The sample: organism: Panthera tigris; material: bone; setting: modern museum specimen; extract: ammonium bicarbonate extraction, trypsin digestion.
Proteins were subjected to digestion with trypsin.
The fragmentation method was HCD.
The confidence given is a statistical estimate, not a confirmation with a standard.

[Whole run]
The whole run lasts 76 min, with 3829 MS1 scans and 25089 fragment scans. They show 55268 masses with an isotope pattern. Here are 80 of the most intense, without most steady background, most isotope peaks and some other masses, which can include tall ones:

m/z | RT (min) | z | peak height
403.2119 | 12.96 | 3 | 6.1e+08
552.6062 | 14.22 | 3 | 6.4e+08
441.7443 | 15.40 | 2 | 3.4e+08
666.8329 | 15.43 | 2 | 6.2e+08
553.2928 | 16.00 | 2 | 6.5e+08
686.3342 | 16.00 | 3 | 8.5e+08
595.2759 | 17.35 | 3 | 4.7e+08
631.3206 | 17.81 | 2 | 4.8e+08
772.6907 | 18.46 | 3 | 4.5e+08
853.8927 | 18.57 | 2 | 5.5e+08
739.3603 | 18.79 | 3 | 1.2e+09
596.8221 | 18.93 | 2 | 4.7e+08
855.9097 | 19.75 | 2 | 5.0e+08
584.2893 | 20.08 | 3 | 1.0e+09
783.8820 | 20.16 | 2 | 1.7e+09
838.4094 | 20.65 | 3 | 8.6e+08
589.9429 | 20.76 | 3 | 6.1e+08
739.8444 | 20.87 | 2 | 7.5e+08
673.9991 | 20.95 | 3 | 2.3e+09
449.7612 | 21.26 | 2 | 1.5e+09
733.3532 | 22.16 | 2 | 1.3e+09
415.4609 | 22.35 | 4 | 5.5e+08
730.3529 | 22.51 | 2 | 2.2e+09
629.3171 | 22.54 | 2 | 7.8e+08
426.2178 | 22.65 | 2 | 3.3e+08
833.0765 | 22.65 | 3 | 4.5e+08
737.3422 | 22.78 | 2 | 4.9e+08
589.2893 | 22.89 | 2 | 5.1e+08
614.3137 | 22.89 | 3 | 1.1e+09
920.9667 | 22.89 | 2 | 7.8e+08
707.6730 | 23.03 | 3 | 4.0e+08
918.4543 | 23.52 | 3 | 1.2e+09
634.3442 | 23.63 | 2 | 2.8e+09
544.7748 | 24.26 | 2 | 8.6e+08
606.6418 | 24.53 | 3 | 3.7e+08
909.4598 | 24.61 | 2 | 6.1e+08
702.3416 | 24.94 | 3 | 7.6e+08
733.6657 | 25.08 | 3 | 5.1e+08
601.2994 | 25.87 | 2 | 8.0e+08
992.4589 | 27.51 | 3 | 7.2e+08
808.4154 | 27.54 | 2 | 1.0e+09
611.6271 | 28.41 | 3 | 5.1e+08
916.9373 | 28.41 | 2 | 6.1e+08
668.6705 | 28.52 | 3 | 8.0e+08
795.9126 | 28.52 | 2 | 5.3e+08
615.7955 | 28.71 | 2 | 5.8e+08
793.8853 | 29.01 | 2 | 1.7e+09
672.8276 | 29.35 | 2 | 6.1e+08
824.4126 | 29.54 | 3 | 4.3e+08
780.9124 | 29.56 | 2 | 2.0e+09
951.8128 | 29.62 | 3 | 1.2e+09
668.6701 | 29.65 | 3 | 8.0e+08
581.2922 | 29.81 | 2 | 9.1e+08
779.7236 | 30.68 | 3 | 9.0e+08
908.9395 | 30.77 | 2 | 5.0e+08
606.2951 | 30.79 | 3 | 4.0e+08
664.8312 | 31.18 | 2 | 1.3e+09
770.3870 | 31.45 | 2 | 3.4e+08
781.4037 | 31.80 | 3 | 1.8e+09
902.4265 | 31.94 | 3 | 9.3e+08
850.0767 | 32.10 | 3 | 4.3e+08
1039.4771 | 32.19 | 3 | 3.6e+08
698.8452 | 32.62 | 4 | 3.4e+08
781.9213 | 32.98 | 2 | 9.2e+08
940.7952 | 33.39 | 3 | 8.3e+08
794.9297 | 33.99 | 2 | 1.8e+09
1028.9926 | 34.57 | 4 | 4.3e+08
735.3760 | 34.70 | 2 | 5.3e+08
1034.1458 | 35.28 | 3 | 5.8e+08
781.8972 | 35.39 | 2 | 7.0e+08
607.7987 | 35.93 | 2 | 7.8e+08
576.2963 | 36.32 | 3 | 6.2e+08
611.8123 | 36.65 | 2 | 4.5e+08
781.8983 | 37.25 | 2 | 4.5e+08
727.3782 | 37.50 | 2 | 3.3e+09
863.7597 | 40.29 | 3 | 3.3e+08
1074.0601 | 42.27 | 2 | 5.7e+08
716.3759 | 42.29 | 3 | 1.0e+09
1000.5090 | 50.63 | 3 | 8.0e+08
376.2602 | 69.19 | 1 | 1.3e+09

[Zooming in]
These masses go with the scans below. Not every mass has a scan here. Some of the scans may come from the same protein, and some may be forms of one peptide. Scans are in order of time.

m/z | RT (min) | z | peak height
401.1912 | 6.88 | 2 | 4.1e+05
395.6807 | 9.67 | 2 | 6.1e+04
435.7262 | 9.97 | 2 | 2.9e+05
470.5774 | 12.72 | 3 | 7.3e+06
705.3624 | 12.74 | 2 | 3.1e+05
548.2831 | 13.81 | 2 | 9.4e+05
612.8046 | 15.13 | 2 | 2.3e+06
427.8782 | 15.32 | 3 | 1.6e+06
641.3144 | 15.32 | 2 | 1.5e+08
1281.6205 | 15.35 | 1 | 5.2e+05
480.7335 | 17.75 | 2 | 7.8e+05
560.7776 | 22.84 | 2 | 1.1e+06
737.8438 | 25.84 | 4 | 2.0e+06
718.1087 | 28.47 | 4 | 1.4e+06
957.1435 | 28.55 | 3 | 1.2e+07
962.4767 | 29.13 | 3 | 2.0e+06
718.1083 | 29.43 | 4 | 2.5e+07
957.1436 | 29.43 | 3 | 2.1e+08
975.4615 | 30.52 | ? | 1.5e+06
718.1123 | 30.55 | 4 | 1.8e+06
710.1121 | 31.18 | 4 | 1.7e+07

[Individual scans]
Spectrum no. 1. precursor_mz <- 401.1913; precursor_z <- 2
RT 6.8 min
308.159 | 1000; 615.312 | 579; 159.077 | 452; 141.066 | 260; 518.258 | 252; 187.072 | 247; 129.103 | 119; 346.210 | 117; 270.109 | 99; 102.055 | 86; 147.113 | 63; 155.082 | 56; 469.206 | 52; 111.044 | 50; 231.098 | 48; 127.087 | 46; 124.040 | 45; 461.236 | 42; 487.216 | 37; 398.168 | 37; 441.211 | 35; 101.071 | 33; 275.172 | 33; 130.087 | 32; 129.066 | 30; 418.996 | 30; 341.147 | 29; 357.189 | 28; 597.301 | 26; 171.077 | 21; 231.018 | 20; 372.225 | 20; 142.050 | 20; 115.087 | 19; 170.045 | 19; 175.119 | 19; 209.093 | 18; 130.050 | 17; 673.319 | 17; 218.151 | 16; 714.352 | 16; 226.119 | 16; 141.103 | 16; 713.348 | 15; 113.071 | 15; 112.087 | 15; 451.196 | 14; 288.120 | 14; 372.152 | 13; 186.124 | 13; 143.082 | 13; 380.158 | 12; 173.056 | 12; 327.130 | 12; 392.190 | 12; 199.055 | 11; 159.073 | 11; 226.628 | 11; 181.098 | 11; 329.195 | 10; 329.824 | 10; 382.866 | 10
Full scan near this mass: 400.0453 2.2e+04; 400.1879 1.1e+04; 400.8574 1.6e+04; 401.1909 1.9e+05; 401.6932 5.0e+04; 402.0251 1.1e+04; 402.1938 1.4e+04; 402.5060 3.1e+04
Peak identities: int(AG-CO) at 101.07; immonium E at 102.06; int(PG-CO) at 127.09; int(AG) at 129.07; y1-H2O at 129.10; y1-NH3 at 130.09; y1 at 147.11; int(PG) at 155.08; a2 at 159.08; int(GD) at 173.06; b2 at 187.07; y2 at 218.15; int(PGD) at 270.11; y3 at 275.17; y7++ at 308.16; b4 at 341.15; y4 at 346.21; p-H2O++ at 392.19; int(PGDAG) at 398.17; y5 at 461.24; int(PGDAGA) at 469.21; y6 at 518.26; y7-H2O at 597.30; y7 at 615.31
Potential peptides:
* GEPGDAGAK [very strong]

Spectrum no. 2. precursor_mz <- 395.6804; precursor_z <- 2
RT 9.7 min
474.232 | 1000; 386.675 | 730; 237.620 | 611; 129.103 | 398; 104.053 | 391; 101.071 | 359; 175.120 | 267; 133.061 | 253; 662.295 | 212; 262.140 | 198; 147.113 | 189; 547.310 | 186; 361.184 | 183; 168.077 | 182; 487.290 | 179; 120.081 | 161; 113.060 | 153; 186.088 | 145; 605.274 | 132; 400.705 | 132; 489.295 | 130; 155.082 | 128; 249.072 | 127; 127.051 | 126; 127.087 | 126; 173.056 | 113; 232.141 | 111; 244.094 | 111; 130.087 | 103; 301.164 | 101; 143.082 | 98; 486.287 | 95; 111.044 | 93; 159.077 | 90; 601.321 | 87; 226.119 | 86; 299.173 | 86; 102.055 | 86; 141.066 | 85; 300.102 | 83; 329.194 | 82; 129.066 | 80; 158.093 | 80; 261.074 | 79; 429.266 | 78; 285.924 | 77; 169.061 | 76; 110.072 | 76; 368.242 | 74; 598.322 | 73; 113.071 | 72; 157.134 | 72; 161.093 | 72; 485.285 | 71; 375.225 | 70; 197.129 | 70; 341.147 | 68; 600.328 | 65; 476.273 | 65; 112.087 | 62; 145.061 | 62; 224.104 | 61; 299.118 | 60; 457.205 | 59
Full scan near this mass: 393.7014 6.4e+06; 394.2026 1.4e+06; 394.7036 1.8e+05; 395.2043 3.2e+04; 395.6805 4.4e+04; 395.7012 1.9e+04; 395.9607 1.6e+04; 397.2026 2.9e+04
Peak identities: a1 at 101.07; immonium E at 102.06; immonium M at 104.05; immonium R-NH3 at 112.09; a2 at 158.09; b2-H2O at 168.08; b2-NH3 at 169.06; y1 at 175.12; b2 at 186.09; y4++ at 237.62; b3-H2O at 299.12; b3-NH3 at 300.10; y3 at 361.18; p-H2O++ at 386.68; y4-NH3 at 457.21; y4 at 474.23; y5 at 605.27; y6 at 662.30
Potential peptides:
* QGMP(ox)GER [strong]

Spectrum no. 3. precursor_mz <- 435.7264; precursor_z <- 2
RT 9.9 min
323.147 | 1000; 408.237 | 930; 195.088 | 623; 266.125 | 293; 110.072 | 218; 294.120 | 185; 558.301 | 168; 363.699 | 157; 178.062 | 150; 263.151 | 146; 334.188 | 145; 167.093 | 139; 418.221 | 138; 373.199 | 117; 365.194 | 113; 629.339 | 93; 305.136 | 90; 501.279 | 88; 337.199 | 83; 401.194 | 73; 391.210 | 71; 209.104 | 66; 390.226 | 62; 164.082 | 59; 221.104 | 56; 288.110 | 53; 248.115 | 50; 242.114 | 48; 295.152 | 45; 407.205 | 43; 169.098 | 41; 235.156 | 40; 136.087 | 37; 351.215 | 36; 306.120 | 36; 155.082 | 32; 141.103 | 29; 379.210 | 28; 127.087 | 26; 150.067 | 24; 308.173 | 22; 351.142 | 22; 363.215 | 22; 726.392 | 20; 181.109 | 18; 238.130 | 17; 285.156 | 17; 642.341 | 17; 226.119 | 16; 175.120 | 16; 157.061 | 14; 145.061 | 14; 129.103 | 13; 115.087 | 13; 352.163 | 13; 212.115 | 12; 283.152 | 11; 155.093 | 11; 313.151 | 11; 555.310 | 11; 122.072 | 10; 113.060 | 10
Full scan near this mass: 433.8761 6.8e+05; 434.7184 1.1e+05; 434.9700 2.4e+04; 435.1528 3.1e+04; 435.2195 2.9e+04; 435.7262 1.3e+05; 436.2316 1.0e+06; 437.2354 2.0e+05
Peak identities: b2 at 145.06; y1 at 175.12; b3 at 242.11; a4 at 285.16; b4 at 313.15; b5-H2O at 352.16; y8++ at 363.70; y5 at 501.28; y6 at 558.30; y7 at 629.34; y8 at 726.39
Potential peptides:
* SGPAGPTGAR [moderate]

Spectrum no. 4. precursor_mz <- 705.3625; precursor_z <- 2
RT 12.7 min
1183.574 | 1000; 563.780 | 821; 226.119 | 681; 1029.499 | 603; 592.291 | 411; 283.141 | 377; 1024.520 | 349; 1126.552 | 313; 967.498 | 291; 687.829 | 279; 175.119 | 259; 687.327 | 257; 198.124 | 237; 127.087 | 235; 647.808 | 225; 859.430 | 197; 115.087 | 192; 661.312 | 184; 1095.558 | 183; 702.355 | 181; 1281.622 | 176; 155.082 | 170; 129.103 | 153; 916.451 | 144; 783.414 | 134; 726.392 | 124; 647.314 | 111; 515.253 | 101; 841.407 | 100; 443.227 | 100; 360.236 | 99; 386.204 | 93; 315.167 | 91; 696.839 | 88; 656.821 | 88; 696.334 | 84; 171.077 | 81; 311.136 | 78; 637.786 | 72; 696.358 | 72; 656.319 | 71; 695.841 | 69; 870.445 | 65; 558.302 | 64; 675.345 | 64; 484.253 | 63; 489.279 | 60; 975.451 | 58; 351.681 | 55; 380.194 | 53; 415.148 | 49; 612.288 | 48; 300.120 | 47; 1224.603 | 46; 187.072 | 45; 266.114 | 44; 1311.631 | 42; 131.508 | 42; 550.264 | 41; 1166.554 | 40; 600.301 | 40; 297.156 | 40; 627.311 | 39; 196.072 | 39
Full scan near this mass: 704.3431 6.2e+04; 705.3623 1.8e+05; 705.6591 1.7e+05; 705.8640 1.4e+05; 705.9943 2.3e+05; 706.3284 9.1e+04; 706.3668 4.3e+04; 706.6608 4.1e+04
Peak identities: y1 at 175.12; int(AGP) at 226.12; int(GPAG) at 283.14; b3-H2O at 297.16; b3 at 315.17; b4 at 386.20; b5 at 443.23; y11++ at 484.25; y6 at 558.30; b7 at 627.31; p-H2O++ at 696.36; y8 at 726.39; y9 at 783.41; y10 at 870.45; y11 at 967.50; y12 at 1024.52; y13 at 1095.56; y14 at 1224.60; y15 at 1281.62
Potential peptides:
* KGEAGPSGPAGPTGAR [very strong]

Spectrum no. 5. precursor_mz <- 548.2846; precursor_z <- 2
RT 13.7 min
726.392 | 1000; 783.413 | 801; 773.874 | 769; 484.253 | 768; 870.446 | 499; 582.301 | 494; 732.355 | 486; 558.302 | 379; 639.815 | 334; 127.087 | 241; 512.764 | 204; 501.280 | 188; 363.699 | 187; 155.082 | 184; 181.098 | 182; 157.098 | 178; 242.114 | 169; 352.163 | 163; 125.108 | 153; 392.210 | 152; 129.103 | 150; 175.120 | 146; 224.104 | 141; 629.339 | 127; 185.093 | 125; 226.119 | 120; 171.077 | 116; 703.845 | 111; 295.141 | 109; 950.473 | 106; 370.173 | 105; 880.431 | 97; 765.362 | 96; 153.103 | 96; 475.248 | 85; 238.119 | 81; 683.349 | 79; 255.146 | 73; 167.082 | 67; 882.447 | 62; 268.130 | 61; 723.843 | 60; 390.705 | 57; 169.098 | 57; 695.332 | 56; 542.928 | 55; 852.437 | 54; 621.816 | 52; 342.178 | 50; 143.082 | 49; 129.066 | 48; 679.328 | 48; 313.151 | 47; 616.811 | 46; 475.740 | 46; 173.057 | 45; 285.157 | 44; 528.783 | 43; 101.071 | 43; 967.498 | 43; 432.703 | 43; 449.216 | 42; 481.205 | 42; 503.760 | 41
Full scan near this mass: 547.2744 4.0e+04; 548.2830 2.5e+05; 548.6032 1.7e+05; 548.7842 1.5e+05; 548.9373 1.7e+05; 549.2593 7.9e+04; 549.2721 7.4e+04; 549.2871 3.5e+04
Compared with scan 4, the neutral mass is about 314.16 Da lighter. Shared peaks include that scan's y1, y6, y8, y9, y10, y11 and y11++. Shifted by that mass: that scan's b5 to 129.07 (b2 here), b7 to 313.15 (b4 here).
Peak identities: a2 at 101.07; int(GP-CO) at 127.09; b2 at 129.07; int(GP) at 155.08; int(PS-CO) at 157.10; int(PS-H2O) at 167.08; int(PA) at 169.10; y1 at 175.12; int(PS) at 185.09; int(GPS-H2O) at 224.10; b3 at 226.12; int(GPS) at 242.11; a4 at 285.16; b4-H2O at 295.14; b4 at 313.15; a5 at 342.18; b5-H2O at 352.16; y8++ at 363.70; b5 at 370.17; y9++ at 392.21; b6-H2O at 449.22; y11-H2O++ at 475.25; y11-NH3++ at 475.74; y11++ at 484.25; y5 at 501.28; y12-H2O++ at 503.76; y12++ at 512.76; y6 at 558.30; y7 at 629.34; y8 at 726.39; y9 at 783.41; y10-H2O at 852.44; y10 at 870.45; y11-NH3 at 950.47; y11 at 967.50
Potential peptides:
* AGPSGPAGPTGAR [very strong]

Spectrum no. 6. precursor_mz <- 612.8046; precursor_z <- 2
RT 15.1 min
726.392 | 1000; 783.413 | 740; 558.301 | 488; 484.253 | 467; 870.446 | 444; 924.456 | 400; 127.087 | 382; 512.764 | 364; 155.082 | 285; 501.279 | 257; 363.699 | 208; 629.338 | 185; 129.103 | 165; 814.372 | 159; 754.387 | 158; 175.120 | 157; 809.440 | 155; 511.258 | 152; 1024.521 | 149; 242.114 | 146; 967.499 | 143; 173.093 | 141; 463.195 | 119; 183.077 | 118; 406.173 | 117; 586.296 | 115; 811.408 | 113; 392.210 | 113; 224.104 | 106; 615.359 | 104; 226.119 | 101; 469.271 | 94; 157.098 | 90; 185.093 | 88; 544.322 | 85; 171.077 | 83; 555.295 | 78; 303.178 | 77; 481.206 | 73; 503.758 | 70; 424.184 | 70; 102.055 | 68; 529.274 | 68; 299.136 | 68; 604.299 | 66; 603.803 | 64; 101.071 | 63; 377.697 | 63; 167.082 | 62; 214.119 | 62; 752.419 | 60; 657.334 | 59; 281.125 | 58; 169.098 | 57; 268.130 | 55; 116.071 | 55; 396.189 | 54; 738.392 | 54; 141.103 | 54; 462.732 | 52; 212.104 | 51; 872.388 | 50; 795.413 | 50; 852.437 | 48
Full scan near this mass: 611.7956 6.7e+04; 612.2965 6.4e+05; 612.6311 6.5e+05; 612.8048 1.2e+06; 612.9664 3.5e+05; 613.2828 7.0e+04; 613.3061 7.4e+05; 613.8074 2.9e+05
Relative to scan 5, this peptide measures about 129.04 Da heavier. Recurring here: scan 5's y8, y8++, y9, y9++, y10, y11, y11++ and y12++.
Peak identities: a1 at 102.06; int(GP-CO) at 127.09; int(PA-CO) at 141.10; int(GP) at 155.08; int(PS-CO) at 157.10; int(PS-H2O) at 167.08; int(PA) at 169.10; a2 at 173.09; y1 at 175.12; b2-H2O at 183.08; int(PS) at 185.09; int(GPS-H2O) at 224.10; int(AGP) at 226.12; int(GPS) at 242.11; int(GPSG) at 299.14; y3 at 303.18; y8++ at 363.70; y9++ at 392.21; b5-H2O at 424.18; b6-H2O at 481.21; y11++ at 484.25; y5 at 501.28; y12-H2O++ at 503.76; y12++ at 512.76; y6 at 558.30; p-H2O++ at 603.80; y7 at 629.34; y8 at 726.39; y9 at 783.41; y10-H2O at 852.44; y10 at 870.45; y11 at 967.50; y12 at 1024.52
Potential peptides:
* EAGPSGPAGPTGAR [very strong]

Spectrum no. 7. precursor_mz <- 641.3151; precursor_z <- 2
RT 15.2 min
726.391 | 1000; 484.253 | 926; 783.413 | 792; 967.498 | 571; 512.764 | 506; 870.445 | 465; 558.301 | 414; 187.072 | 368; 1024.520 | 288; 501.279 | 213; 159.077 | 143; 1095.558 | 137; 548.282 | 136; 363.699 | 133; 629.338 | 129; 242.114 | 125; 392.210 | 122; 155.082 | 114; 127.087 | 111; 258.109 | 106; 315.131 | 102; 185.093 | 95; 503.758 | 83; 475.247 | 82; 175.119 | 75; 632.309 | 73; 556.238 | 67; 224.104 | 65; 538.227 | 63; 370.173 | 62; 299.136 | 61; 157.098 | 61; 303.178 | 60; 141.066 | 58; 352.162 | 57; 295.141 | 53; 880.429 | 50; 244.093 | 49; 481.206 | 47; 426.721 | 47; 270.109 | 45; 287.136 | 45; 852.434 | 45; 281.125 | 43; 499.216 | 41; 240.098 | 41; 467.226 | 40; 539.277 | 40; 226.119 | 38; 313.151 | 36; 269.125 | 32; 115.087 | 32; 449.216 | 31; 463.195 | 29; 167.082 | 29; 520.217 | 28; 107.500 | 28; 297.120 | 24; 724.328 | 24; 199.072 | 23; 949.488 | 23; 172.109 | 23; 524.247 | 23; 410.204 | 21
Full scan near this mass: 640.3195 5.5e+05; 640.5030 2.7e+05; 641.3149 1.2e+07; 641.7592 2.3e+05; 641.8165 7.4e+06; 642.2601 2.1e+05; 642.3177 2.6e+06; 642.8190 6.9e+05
Against scan 6, the neutral mass is about 57.02 Da heavier. The peaks in common include scan 6's y8++, y9, y9++, y10, y11, y11++, y12 and y12++.
Peak identities: int(GP-CO) at 127.09; int(GP) at 155.08; int(PS-CO) at 157.10; a2 at 159.08; int(PS-H2O) at 167.08; y1 at 175.12; int(PS) at 185.09; b2 at 187.07; int(GPS-H2O) at 224.10; int(AGP) at 226.12; b3-H2O at 240.10; int(GPS) at 242.11; b3 at 258.11; a4 at 287.14; b4-H2O at 297.12; int(GPSG) at 299.14; y3 at 303.18; int(AGPS) at 313.15; b4 at 315.13; y8++ at 363.70; y9++ at 392.21; int(PSGPA) at 410.20; y10-H2O++ at 426.72; int(PSGPAG) at 467.23; y11-H2O++ at 475.25; b6-H2O at 481.21; y11++ at 484.25; b6 at 499.22; y5 at 501.28; y12-H2O++ at 503.76; y12++ at 512.76; b7-H2O at 538.23; y13-H2O++ at 539.28; y13++ at 548.28; b7 at 556.24; y6 at 558.30; y7 at 629.34; p-H2O++ at 632.31; b9 at 724.33; y8 at 726.39; y9 at 783.41; y10-H2O at 852.43; y10 at 870.45; y11-H2O at 949.49; y11 at 967.50; y12 at 1024.52; y13 at 1095.56
Potential peptides:
* GEAGPSGPAGPTGAR [very strong]

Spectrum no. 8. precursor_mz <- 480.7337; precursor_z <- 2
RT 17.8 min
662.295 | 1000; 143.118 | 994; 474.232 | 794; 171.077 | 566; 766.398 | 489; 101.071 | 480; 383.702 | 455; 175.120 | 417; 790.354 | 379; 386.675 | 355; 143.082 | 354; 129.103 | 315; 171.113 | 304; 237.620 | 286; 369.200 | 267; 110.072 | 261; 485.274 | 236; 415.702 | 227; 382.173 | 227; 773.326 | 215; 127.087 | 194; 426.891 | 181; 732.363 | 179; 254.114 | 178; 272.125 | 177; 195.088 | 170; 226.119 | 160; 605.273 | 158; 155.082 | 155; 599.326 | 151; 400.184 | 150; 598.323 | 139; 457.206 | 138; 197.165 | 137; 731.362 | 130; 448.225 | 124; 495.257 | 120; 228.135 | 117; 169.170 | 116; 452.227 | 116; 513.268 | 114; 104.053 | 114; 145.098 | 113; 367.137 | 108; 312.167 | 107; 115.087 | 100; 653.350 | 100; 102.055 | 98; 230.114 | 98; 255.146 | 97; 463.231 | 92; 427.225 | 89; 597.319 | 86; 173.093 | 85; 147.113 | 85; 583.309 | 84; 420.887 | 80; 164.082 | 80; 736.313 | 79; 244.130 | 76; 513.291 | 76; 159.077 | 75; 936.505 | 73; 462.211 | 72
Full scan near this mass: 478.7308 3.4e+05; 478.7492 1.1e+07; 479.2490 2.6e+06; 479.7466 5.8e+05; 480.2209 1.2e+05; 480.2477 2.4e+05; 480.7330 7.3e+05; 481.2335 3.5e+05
Compared with scan 2, the neutral mass is about 170.11 Da heavier. The peaks in common include that scan's y1, y4, y4++, y5 and y6.
Peak identities: immonium Q at 101.07; immonium E at 102.06; immonium M at 104.05; a2 at 143.12; b2 at 171.11; y1 at 175.12; y4++ at 237.62; y7-H2O++ at 386.68; y8++ at 452.23; y4-NH3 at 457.21; y4 at 474.23; y5 at 605.27; y6 at 662.30; y7-NH3 at 773.33; y7 at 790.35
Potential peptides:
* GLQGMP(ox)GER [very strong]

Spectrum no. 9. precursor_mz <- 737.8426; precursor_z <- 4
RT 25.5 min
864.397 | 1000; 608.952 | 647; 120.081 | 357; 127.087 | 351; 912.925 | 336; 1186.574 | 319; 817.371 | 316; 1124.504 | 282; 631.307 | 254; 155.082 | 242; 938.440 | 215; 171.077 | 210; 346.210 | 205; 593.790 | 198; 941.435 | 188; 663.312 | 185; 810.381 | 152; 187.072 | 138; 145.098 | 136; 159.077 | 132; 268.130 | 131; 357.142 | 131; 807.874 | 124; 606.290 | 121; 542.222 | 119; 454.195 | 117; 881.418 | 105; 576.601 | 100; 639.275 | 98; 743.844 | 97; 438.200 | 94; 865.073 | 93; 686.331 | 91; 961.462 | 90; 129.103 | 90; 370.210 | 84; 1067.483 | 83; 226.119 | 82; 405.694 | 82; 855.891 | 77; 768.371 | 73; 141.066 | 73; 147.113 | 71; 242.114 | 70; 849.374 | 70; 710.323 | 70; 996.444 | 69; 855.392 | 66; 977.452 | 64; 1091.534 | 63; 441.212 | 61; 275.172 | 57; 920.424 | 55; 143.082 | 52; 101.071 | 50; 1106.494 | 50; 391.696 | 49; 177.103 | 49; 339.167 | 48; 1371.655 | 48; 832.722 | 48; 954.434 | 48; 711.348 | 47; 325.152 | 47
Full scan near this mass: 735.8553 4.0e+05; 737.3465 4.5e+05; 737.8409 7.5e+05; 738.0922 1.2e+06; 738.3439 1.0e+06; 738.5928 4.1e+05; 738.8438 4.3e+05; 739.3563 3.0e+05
Relative to scan 1, the neutral mass is about 2146.97 Da heavier. Shared peaks include that scan's b2, y1, y3 and y4.
Peak identities: immonium Q at 101.07; immonium F at 120.08; int(GP-CO) at 127.09; y1-H2O at 129.10; int(P(ox)G-CO) at 143.08; y1 at 147.11; int(GP) at 155.08; a2 at 159.08; int(P(ox)G) at 171.08; b2 at 187.07; int(GPA) at 226.12; int(QP(ox)) at 242.11; int(P(ox)GP) at 268.13; y3 at 275.17; int(GPP(ox)G) at 325.15; int(P(ox)GPA) at 339.17; y4 at 346.21; b4 at 357.14; int(P(ox)GAK) at 370.21; int(P(ox)GPP(ox)G) at 438.20; b5 at 454.20; int(P(ox)GADGQ) at 542.22; y19+++ at 576.60; y13++ at 593.79; y20+++ at 608.95; y7 at 631.31; y15++ at 686.33; y16++ at 743.84; y18++ at 807.87; y9 at 817.37; b10 at 849.37; y19-H2O++ at 855.39; y19-NH3++ at 855.89; y19++ at 864.40; y20++ at 912.93; y21++ at 941.44; b11 at 996.44; b12 at 1067.48; b13-H2O at 1106.49; b13 at 1124.50; y13 at 1186.57; y15 at 1371.66
Potential peptides:
* GEP(ox)GPP(ox)GPAGFAGPP(ox)GADGQP(ox)GAKGEP(ox)GDAGAK [moderate]

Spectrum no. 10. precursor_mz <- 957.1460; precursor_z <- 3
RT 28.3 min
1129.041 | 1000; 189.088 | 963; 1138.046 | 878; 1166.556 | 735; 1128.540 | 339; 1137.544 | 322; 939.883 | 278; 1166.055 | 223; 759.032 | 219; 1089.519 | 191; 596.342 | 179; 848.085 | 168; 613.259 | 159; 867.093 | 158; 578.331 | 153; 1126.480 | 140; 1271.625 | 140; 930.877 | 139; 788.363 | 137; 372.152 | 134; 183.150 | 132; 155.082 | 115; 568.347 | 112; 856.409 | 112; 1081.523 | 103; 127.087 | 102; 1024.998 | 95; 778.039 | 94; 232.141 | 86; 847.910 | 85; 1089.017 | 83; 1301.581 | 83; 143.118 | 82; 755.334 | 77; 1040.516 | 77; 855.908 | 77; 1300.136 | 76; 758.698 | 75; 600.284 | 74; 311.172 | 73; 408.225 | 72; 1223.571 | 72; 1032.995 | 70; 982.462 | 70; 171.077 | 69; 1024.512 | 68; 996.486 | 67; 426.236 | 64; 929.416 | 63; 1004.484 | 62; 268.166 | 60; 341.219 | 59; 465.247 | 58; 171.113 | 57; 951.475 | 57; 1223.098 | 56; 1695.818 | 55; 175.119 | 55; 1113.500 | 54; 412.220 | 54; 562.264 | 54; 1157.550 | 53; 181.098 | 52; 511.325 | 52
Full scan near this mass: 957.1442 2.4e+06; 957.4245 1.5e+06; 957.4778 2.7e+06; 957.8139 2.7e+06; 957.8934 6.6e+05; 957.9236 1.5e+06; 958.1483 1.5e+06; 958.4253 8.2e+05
Peak identities: a2 at 143.12; b2 at 171.11; y1 at 175.12; int(GPI) at 268.17; b4-H2O at 311.17; b5-H2O at 408.23; b5 at 426.24; a7 at 568.35; b7-H2O at 578.33; b7 at 596.34; y19++ at 855.91; y19++ isotope at 856.41; p-NH3+++ at 951.48; y12 at 1040.52; y25++ at 1089.02; y25++ isotope at 1089.52; y26-H2O++ at 1128.54; y26-NH3++ at 1129.04; y26++ at 1137.54; y27-NH3++ at 1157.55; y27++ at 1166.06; y14-NH3 at 1223.57
Potential peptides:
* GLTGPIGPP(ox)GPAGAP(ox)GDKGEAGPSGP(ox)AGPTGAR [very weak]
* GLTGPIGPP(ox)GPAGAP(ox)GDKGEAGPSGPAGP(ox)TGAR [very weak]
* GLTGPIGPP(ox)GPAGAP(ox)GDKGEAGP(ox)SGPAGPTGAR [very weak]

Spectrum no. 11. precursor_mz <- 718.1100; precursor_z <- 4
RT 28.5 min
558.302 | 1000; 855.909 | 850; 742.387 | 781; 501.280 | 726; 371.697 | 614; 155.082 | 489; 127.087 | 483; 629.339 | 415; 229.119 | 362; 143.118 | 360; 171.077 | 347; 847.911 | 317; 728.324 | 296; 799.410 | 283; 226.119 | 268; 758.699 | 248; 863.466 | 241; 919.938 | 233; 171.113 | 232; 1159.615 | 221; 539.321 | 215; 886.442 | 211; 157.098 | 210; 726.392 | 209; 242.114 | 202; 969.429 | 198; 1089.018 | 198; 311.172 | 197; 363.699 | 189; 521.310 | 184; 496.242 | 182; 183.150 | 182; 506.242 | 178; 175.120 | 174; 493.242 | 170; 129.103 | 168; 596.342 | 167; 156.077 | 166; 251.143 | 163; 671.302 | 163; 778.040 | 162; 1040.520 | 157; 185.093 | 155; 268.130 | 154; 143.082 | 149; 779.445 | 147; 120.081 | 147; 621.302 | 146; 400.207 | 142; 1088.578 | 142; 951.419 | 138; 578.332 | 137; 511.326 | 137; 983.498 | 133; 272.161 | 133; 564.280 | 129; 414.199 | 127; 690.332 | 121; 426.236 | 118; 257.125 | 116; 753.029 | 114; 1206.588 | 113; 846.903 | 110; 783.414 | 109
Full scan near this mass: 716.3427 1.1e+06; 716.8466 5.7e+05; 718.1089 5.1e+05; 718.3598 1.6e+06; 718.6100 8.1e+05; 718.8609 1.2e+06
Against scan 7, this peptide measures about 1587.80 Da heavier. The peaks in common include scan 7's y1, y5, y6 and y7.
Peak identities: int(GP-CO) at 127.09; int(P(ox)G-CO) at 143.08; a2 at 143.12; int(GP) at 155.08; int(AP(ox)-CO) at 157.10; int(P(ox)G) at 171.08; b2 at 171.11; y1 at 175.12; int(AP(ox)) at 185.09; int(GPA) at 226.12; int(GAP(ox)) at 242.11; y5++ at 251.14; int(GPP(ox)) at 268.13; b3 at 272.16; b4-H2O at 311.17; y8++ at 371.70; y9++ at 400.21; int(P(ox)GDK) at 414.20; b5 at 426.24; int(PP(ox)GPAG) at 493.24; y5 at 501.28; a6 at 511.33; b6-H2O at 521.31; b6 at 539.32; y6 at 558.30; b7-H2O at 578.33; b7 at 596.34; y7 at 629.34; y8 at 742.39; y26+++ at 758.70; y9 at 799.41; y19-H2O++ at 846.90; y19++ at 855.91; b10 at 863.47; y10 at 886.44; y21++ at 919.94; y11 at 983.50; y12 at 1040.52; b13 at 1088.58; y25++ at 1089.02; b14 at 1159.62
Potential peptides:
* GLTGPIGPP(ox)GPAGAP(ox)GDKGEAGPSGP(ox)AGPTGAR [moderate]

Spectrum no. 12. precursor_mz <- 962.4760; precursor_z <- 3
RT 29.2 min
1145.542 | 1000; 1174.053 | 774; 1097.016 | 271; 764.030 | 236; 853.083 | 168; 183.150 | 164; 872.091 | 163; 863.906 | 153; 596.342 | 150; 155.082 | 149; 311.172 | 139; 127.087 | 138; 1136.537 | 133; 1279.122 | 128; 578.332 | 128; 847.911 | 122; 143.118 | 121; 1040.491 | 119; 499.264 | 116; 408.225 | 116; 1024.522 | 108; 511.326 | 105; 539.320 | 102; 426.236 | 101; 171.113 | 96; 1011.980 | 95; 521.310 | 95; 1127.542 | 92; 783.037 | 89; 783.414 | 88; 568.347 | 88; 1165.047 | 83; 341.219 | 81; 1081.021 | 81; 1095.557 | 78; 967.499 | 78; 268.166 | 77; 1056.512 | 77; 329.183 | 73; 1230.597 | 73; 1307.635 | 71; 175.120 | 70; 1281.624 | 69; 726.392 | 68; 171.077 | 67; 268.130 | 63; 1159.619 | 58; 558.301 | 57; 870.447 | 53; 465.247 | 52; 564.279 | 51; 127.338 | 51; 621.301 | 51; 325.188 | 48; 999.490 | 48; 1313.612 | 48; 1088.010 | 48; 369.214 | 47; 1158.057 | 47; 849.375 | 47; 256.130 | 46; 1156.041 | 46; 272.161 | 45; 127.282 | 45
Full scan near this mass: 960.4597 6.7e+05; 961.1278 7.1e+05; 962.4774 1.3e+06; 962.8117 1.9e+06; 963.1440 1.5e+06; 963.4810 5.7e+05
Peak identities: -
Potential peptides: none found

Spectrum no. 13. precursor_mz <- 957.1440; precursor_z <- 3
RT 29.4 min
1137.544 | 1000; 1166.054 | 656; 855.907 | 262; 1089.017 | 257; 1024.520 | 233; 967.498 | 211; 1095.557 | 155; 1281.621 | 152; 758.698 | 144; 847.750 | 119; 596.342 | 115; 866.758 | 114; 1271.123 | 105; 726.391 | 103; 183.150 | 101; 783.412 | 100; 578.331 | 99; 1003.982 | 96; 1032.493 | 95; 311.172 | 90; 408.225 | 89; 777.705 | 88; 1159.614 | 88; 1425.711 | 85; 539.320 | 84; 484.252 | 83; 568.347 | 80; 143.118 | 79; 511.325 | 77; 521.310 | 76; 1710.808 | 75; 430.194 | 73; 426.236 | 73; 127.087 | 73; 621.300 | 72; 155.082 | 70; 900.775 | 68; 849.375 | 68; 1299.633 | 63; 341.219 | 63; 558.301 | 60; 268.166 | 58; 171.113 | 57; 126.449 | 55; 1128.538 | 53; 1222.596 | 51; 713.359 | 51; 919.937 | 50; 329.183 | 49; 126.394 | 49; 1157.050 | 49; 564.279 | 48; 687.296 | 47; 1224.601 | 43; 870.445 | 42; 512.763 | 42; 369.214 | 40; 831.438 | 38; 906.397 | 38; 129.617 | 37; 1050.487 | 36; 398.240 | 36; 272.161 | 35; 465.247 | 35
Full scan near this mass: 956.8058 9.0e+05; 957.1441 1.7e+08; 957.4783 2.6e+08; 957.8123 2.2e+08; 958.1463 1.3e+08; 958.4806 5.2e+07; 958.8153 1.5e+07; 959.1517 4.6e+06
Peak identities: -
Potential peptides: no peptide assigned

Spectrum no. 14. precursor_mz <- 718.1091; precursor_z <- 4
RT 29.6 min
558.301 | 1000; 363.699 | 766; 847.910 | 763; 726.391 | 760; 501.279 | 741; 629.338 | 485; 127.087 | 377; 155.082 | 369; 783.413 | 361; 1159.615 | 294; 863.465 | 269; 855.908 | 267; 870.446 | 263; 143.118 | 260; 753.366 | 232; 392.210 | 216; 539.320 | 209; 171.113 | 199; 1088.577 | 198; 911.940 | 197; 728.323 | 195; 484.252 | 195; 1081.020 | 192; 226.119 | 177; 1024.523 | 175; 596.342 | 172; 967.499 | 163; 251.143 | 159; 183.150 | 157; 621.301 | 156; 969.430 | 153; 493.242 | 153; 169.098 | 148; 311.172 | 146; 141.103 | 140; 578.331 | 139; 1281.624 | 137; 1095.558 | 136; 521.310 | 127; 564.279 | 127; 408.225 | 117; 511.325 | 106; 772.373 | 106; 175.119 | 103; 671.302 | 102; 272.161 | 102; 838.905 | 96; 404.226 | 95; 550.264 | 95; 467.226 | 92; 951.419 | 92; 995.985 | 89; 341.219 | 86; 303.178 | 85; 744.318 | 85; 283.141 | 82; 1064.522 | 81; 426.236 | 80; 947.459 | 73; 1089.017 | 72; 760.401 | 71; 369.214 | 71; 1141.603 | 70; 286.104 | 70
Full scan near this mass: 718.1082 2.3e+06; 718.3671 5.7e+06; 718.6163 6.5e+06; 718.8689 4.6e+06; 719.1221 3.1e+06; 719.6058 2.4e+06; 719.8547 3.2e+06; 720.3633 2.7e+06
Peak identities: int(GP-CO) at 127.09; int(PA-CO) at 141.10; a2 at 143.12; int(GP) at 155.08; int(PA) at 169.10; b2 at 171.11; y1 at 175.12; int(GPA) at 226.12; y5++ at 251.14; b3 at 272.16; int(GPAG) at 283.14; int(P(ox)GD) at 286.10; y3 at 303.18; b4-H2O at 311.17; y8++ at 363.70; int(LTGP) at 369.21; y9++ at 392.21; y4 at 404.23; b5-H2O at 408.23; b5 at 426.24; int(P(ox)GPAGA) at 467.23; y11++ at 484.25; y5 at 501.28; a6 at 511.33; b6-H2O at 521.31; b6 at 539.32; y6 at 558.30; b7-H2O at 578.33; b7 at 596.34; y7 at 629.34; y8 at 726.39; y9 at 783.41; y19-H2O++ at 838.91; y19++ at 847.91; y10 at 870.45; y21++ at 911.94; y22++ at 947.46; y11 at 967.50; y23++ at 995.99; y12 at 1024.52; y25++ at 1081.02; y13 at 1095.56; y15 at 1281.62
Potential peptides:
* GLTGPIGP(ox)P(ox)GPAGAP(ox)GDKGEAGPSGPAGPTGAR [weak]
* GLTGPIGPP(ox)GP(ox)AGAP(ox)GDKGEAGPSGPAGPTGAR [very weak]

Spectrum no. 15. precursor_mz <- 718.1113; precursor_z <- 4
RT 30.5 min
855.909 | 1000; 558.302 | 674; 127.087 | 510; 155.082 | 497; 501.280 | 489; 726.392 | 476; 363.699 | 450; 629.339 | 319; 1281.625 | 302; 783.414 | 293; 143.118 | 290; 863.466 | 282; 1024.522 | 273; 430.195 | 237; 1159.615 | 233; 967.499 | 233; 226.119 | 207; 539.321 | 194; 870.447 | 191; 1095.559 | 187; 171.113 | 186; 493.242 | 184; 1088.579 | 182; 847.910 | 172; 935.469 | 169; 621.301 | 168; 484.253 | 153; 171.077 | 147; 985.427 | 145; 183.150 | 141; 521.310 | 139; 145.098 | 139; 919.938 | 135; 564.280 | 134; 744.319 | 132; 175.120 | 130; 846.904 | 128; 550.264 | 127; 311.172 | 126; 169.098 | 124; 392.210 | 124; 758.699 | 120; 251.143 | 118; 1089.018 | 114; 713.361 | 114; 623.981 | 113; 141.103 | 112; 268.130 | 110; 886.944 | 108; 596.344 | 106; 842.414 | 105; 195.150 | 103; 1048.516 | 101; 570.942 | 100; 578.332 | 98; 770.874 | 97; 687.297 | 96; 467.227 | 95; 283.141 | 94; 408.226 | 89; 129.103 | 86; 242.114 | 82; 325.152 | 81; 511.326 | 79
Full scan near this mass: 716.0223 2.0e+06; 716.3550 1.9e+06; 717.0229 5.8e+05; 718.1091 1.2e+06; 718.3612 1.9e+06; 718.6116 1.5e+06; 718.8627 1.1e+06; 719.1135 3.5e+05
Peak identities: -
Potential peptides: unknown

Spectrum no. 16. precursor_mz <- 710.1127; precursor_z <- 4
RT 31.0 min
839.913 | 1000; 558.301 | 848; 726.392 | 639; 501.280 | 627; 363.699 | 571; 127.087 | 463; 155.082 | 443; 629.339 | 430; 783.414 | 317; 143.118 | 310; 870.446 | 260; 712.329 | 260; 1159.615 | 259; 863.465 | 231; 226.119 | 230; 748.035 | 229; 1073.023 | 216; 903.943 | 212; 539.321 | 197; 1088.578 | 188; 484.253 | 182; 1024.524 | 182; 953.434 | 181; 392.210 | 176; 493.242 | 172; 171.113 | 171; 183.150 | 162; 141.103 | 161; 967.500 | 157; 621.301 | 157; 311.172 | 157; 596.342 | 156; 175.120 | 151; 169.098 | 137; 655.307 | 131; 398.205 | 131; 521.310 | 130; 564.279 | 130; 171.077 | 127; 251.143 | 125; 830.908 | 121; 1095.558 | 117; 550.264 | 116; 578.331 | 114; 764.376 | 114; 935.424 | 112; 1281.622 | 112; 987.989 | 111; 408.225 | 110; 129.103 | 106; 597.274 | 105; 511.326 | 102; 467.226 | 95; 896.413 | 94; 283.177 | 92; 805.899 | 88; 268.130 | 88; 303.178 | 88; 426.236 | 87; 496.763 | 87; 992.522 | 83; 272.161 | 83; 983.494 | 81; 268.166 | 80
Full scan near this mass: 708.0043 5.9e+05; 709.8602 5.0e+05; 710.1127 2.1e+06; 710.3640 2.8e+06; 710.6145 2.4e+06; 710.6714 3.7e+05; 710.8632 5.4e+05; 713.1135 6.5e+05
Relative to scan 4, this peptide measures about 1427.71 Da heavier. Recurring here: scan 4's y8, y9, y10, y11, y11++, y12, y13 and y15.
Peak identities: int(GP-CO) at 127.09; int(PA-CO) at 141.10; a2 at 143.12; int(GP) at 155.08; int(PA) at 169.10; int(P(ox)G) at 171.08; b2 at 171.11; y1 at 175.12; int(GPA) at 226.12; y5++ at 251.14; int(GPP(ox)) at 268.13; int(GPI) at 268.17; b3 at 272.16; y3 at 303.18; b4-H2O at 311.17; y8++ at 363.70; y9++ at 392.21; int(PGDK) at 398.21; b5-H2O at 408.23; b5 at 426.24; int(P(ox)GPAGA) at 467.23; y11++ at 484.25; int(PP(ox)GPAG) at 493.24; y5 at 501.28; a6 at 511.33; b6-H2O at 521.31; b6 at 539.32; y6 at 558.30; b7-H2O at 578.33; b7 at 596.34; y7 at 629.34; y8 at 726.39; y26+++ at 748.04; y9 at 783.41; y19-H2O++ at 830.91; y19++ at 839.91; b10 at 863.47; y10 at 870.45; y21++ at 903.94; y11 at 967.50; y23++ at 987.99; y12 at 1024.52; y25++ at 1073.02; b13 at 1088.58; y13 at 1095.56; b14 at 1159.62; y15 at 1281.62
Potential peptides:
* GLTGPIGPP(ox)GPAGAPGDKGEAGPSGPAGPTGAR [moderate]

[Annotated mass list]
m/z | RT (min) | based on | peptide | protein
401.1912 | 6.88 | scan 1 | GEPGDAGAK | COL1A1
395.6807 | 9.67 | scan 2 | QGMP(ox)GER | COL1A1
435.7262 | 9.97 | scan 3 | SGPAGPTGAR (uncertain) | COL1A1, if the peptide is right
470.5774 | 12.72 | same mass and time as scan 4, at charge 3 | KGEAGPSGPAGPTGAR | COL1A1
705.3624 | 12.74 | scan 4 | KGEAGPSGPAGPTGAR | COL1A1
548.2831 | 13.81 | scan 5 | AGPSGPAGPTGAR | COL1A1
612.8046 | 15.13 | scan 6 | EAGPSGPAGPTGAR | COL1A1
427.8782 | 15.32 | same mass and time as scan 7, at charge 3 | GEAGPSGPAGPTGAR | COL1A1
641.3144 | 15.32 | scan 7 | GEAGPSGPAGPTGAR | COL1A1
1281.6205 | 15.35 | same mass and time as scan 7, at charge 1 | GEAGPSGPAGPTGAR | COL1A1
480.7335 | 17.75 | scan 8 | GLQGMP(ox)GER | COL1A1
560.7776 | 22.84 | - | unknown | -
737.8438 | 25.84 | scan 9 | GEP(ox)GPP(ox)GPAGFAGPP(ox)GADGQP(ox)GAKGEP(ox)GDAGAK (uncertain) | COL1A1, if the peptide is right
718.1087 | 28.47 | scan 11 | GLTGPIGPP(ox)GPAGAP(ox)GDKGEAGPSGP(ox)AGPTGAR (uncertain) | COL1A1, if the peptide is right
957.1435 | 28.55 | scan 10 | GLTGPIGPP(ox)GPAGAP(ox)GDKGEAGPSGP(ox)AGPTGAR (only a guess) | COL1A1, if the peptide is right
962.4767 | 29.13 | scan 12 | unknown | -
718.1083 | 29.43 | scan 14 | GLTGPIGP(ox)P(ox)GPAGAP(ox)GDKGEAGPSGPAGPTGAR (only a guess) | COL1A1, if the peptide is right
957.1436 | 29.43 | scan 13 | unknown | -
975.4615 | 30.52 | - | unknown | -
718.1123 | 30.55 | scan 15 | unknown | -
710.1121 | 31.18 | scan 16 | GLTGPIGPP(ox)GPAGAPGDKGEAGPSGPAGPTGAR (uncertain) | COL1A1, if the peptide is right

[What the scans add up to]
- Scans 1, 2, 4, 5, 6, 7 and 8: 7 peptides of Collagen type I alpha 1 chain (COL1A1, A0A8C8Y4U8, Panthera leo). These scans cover residues 722-730, 778-793 and 824-832 of its 1461 residues. Scans 3, 9, 10, 11, 14 and 16 may belong here too.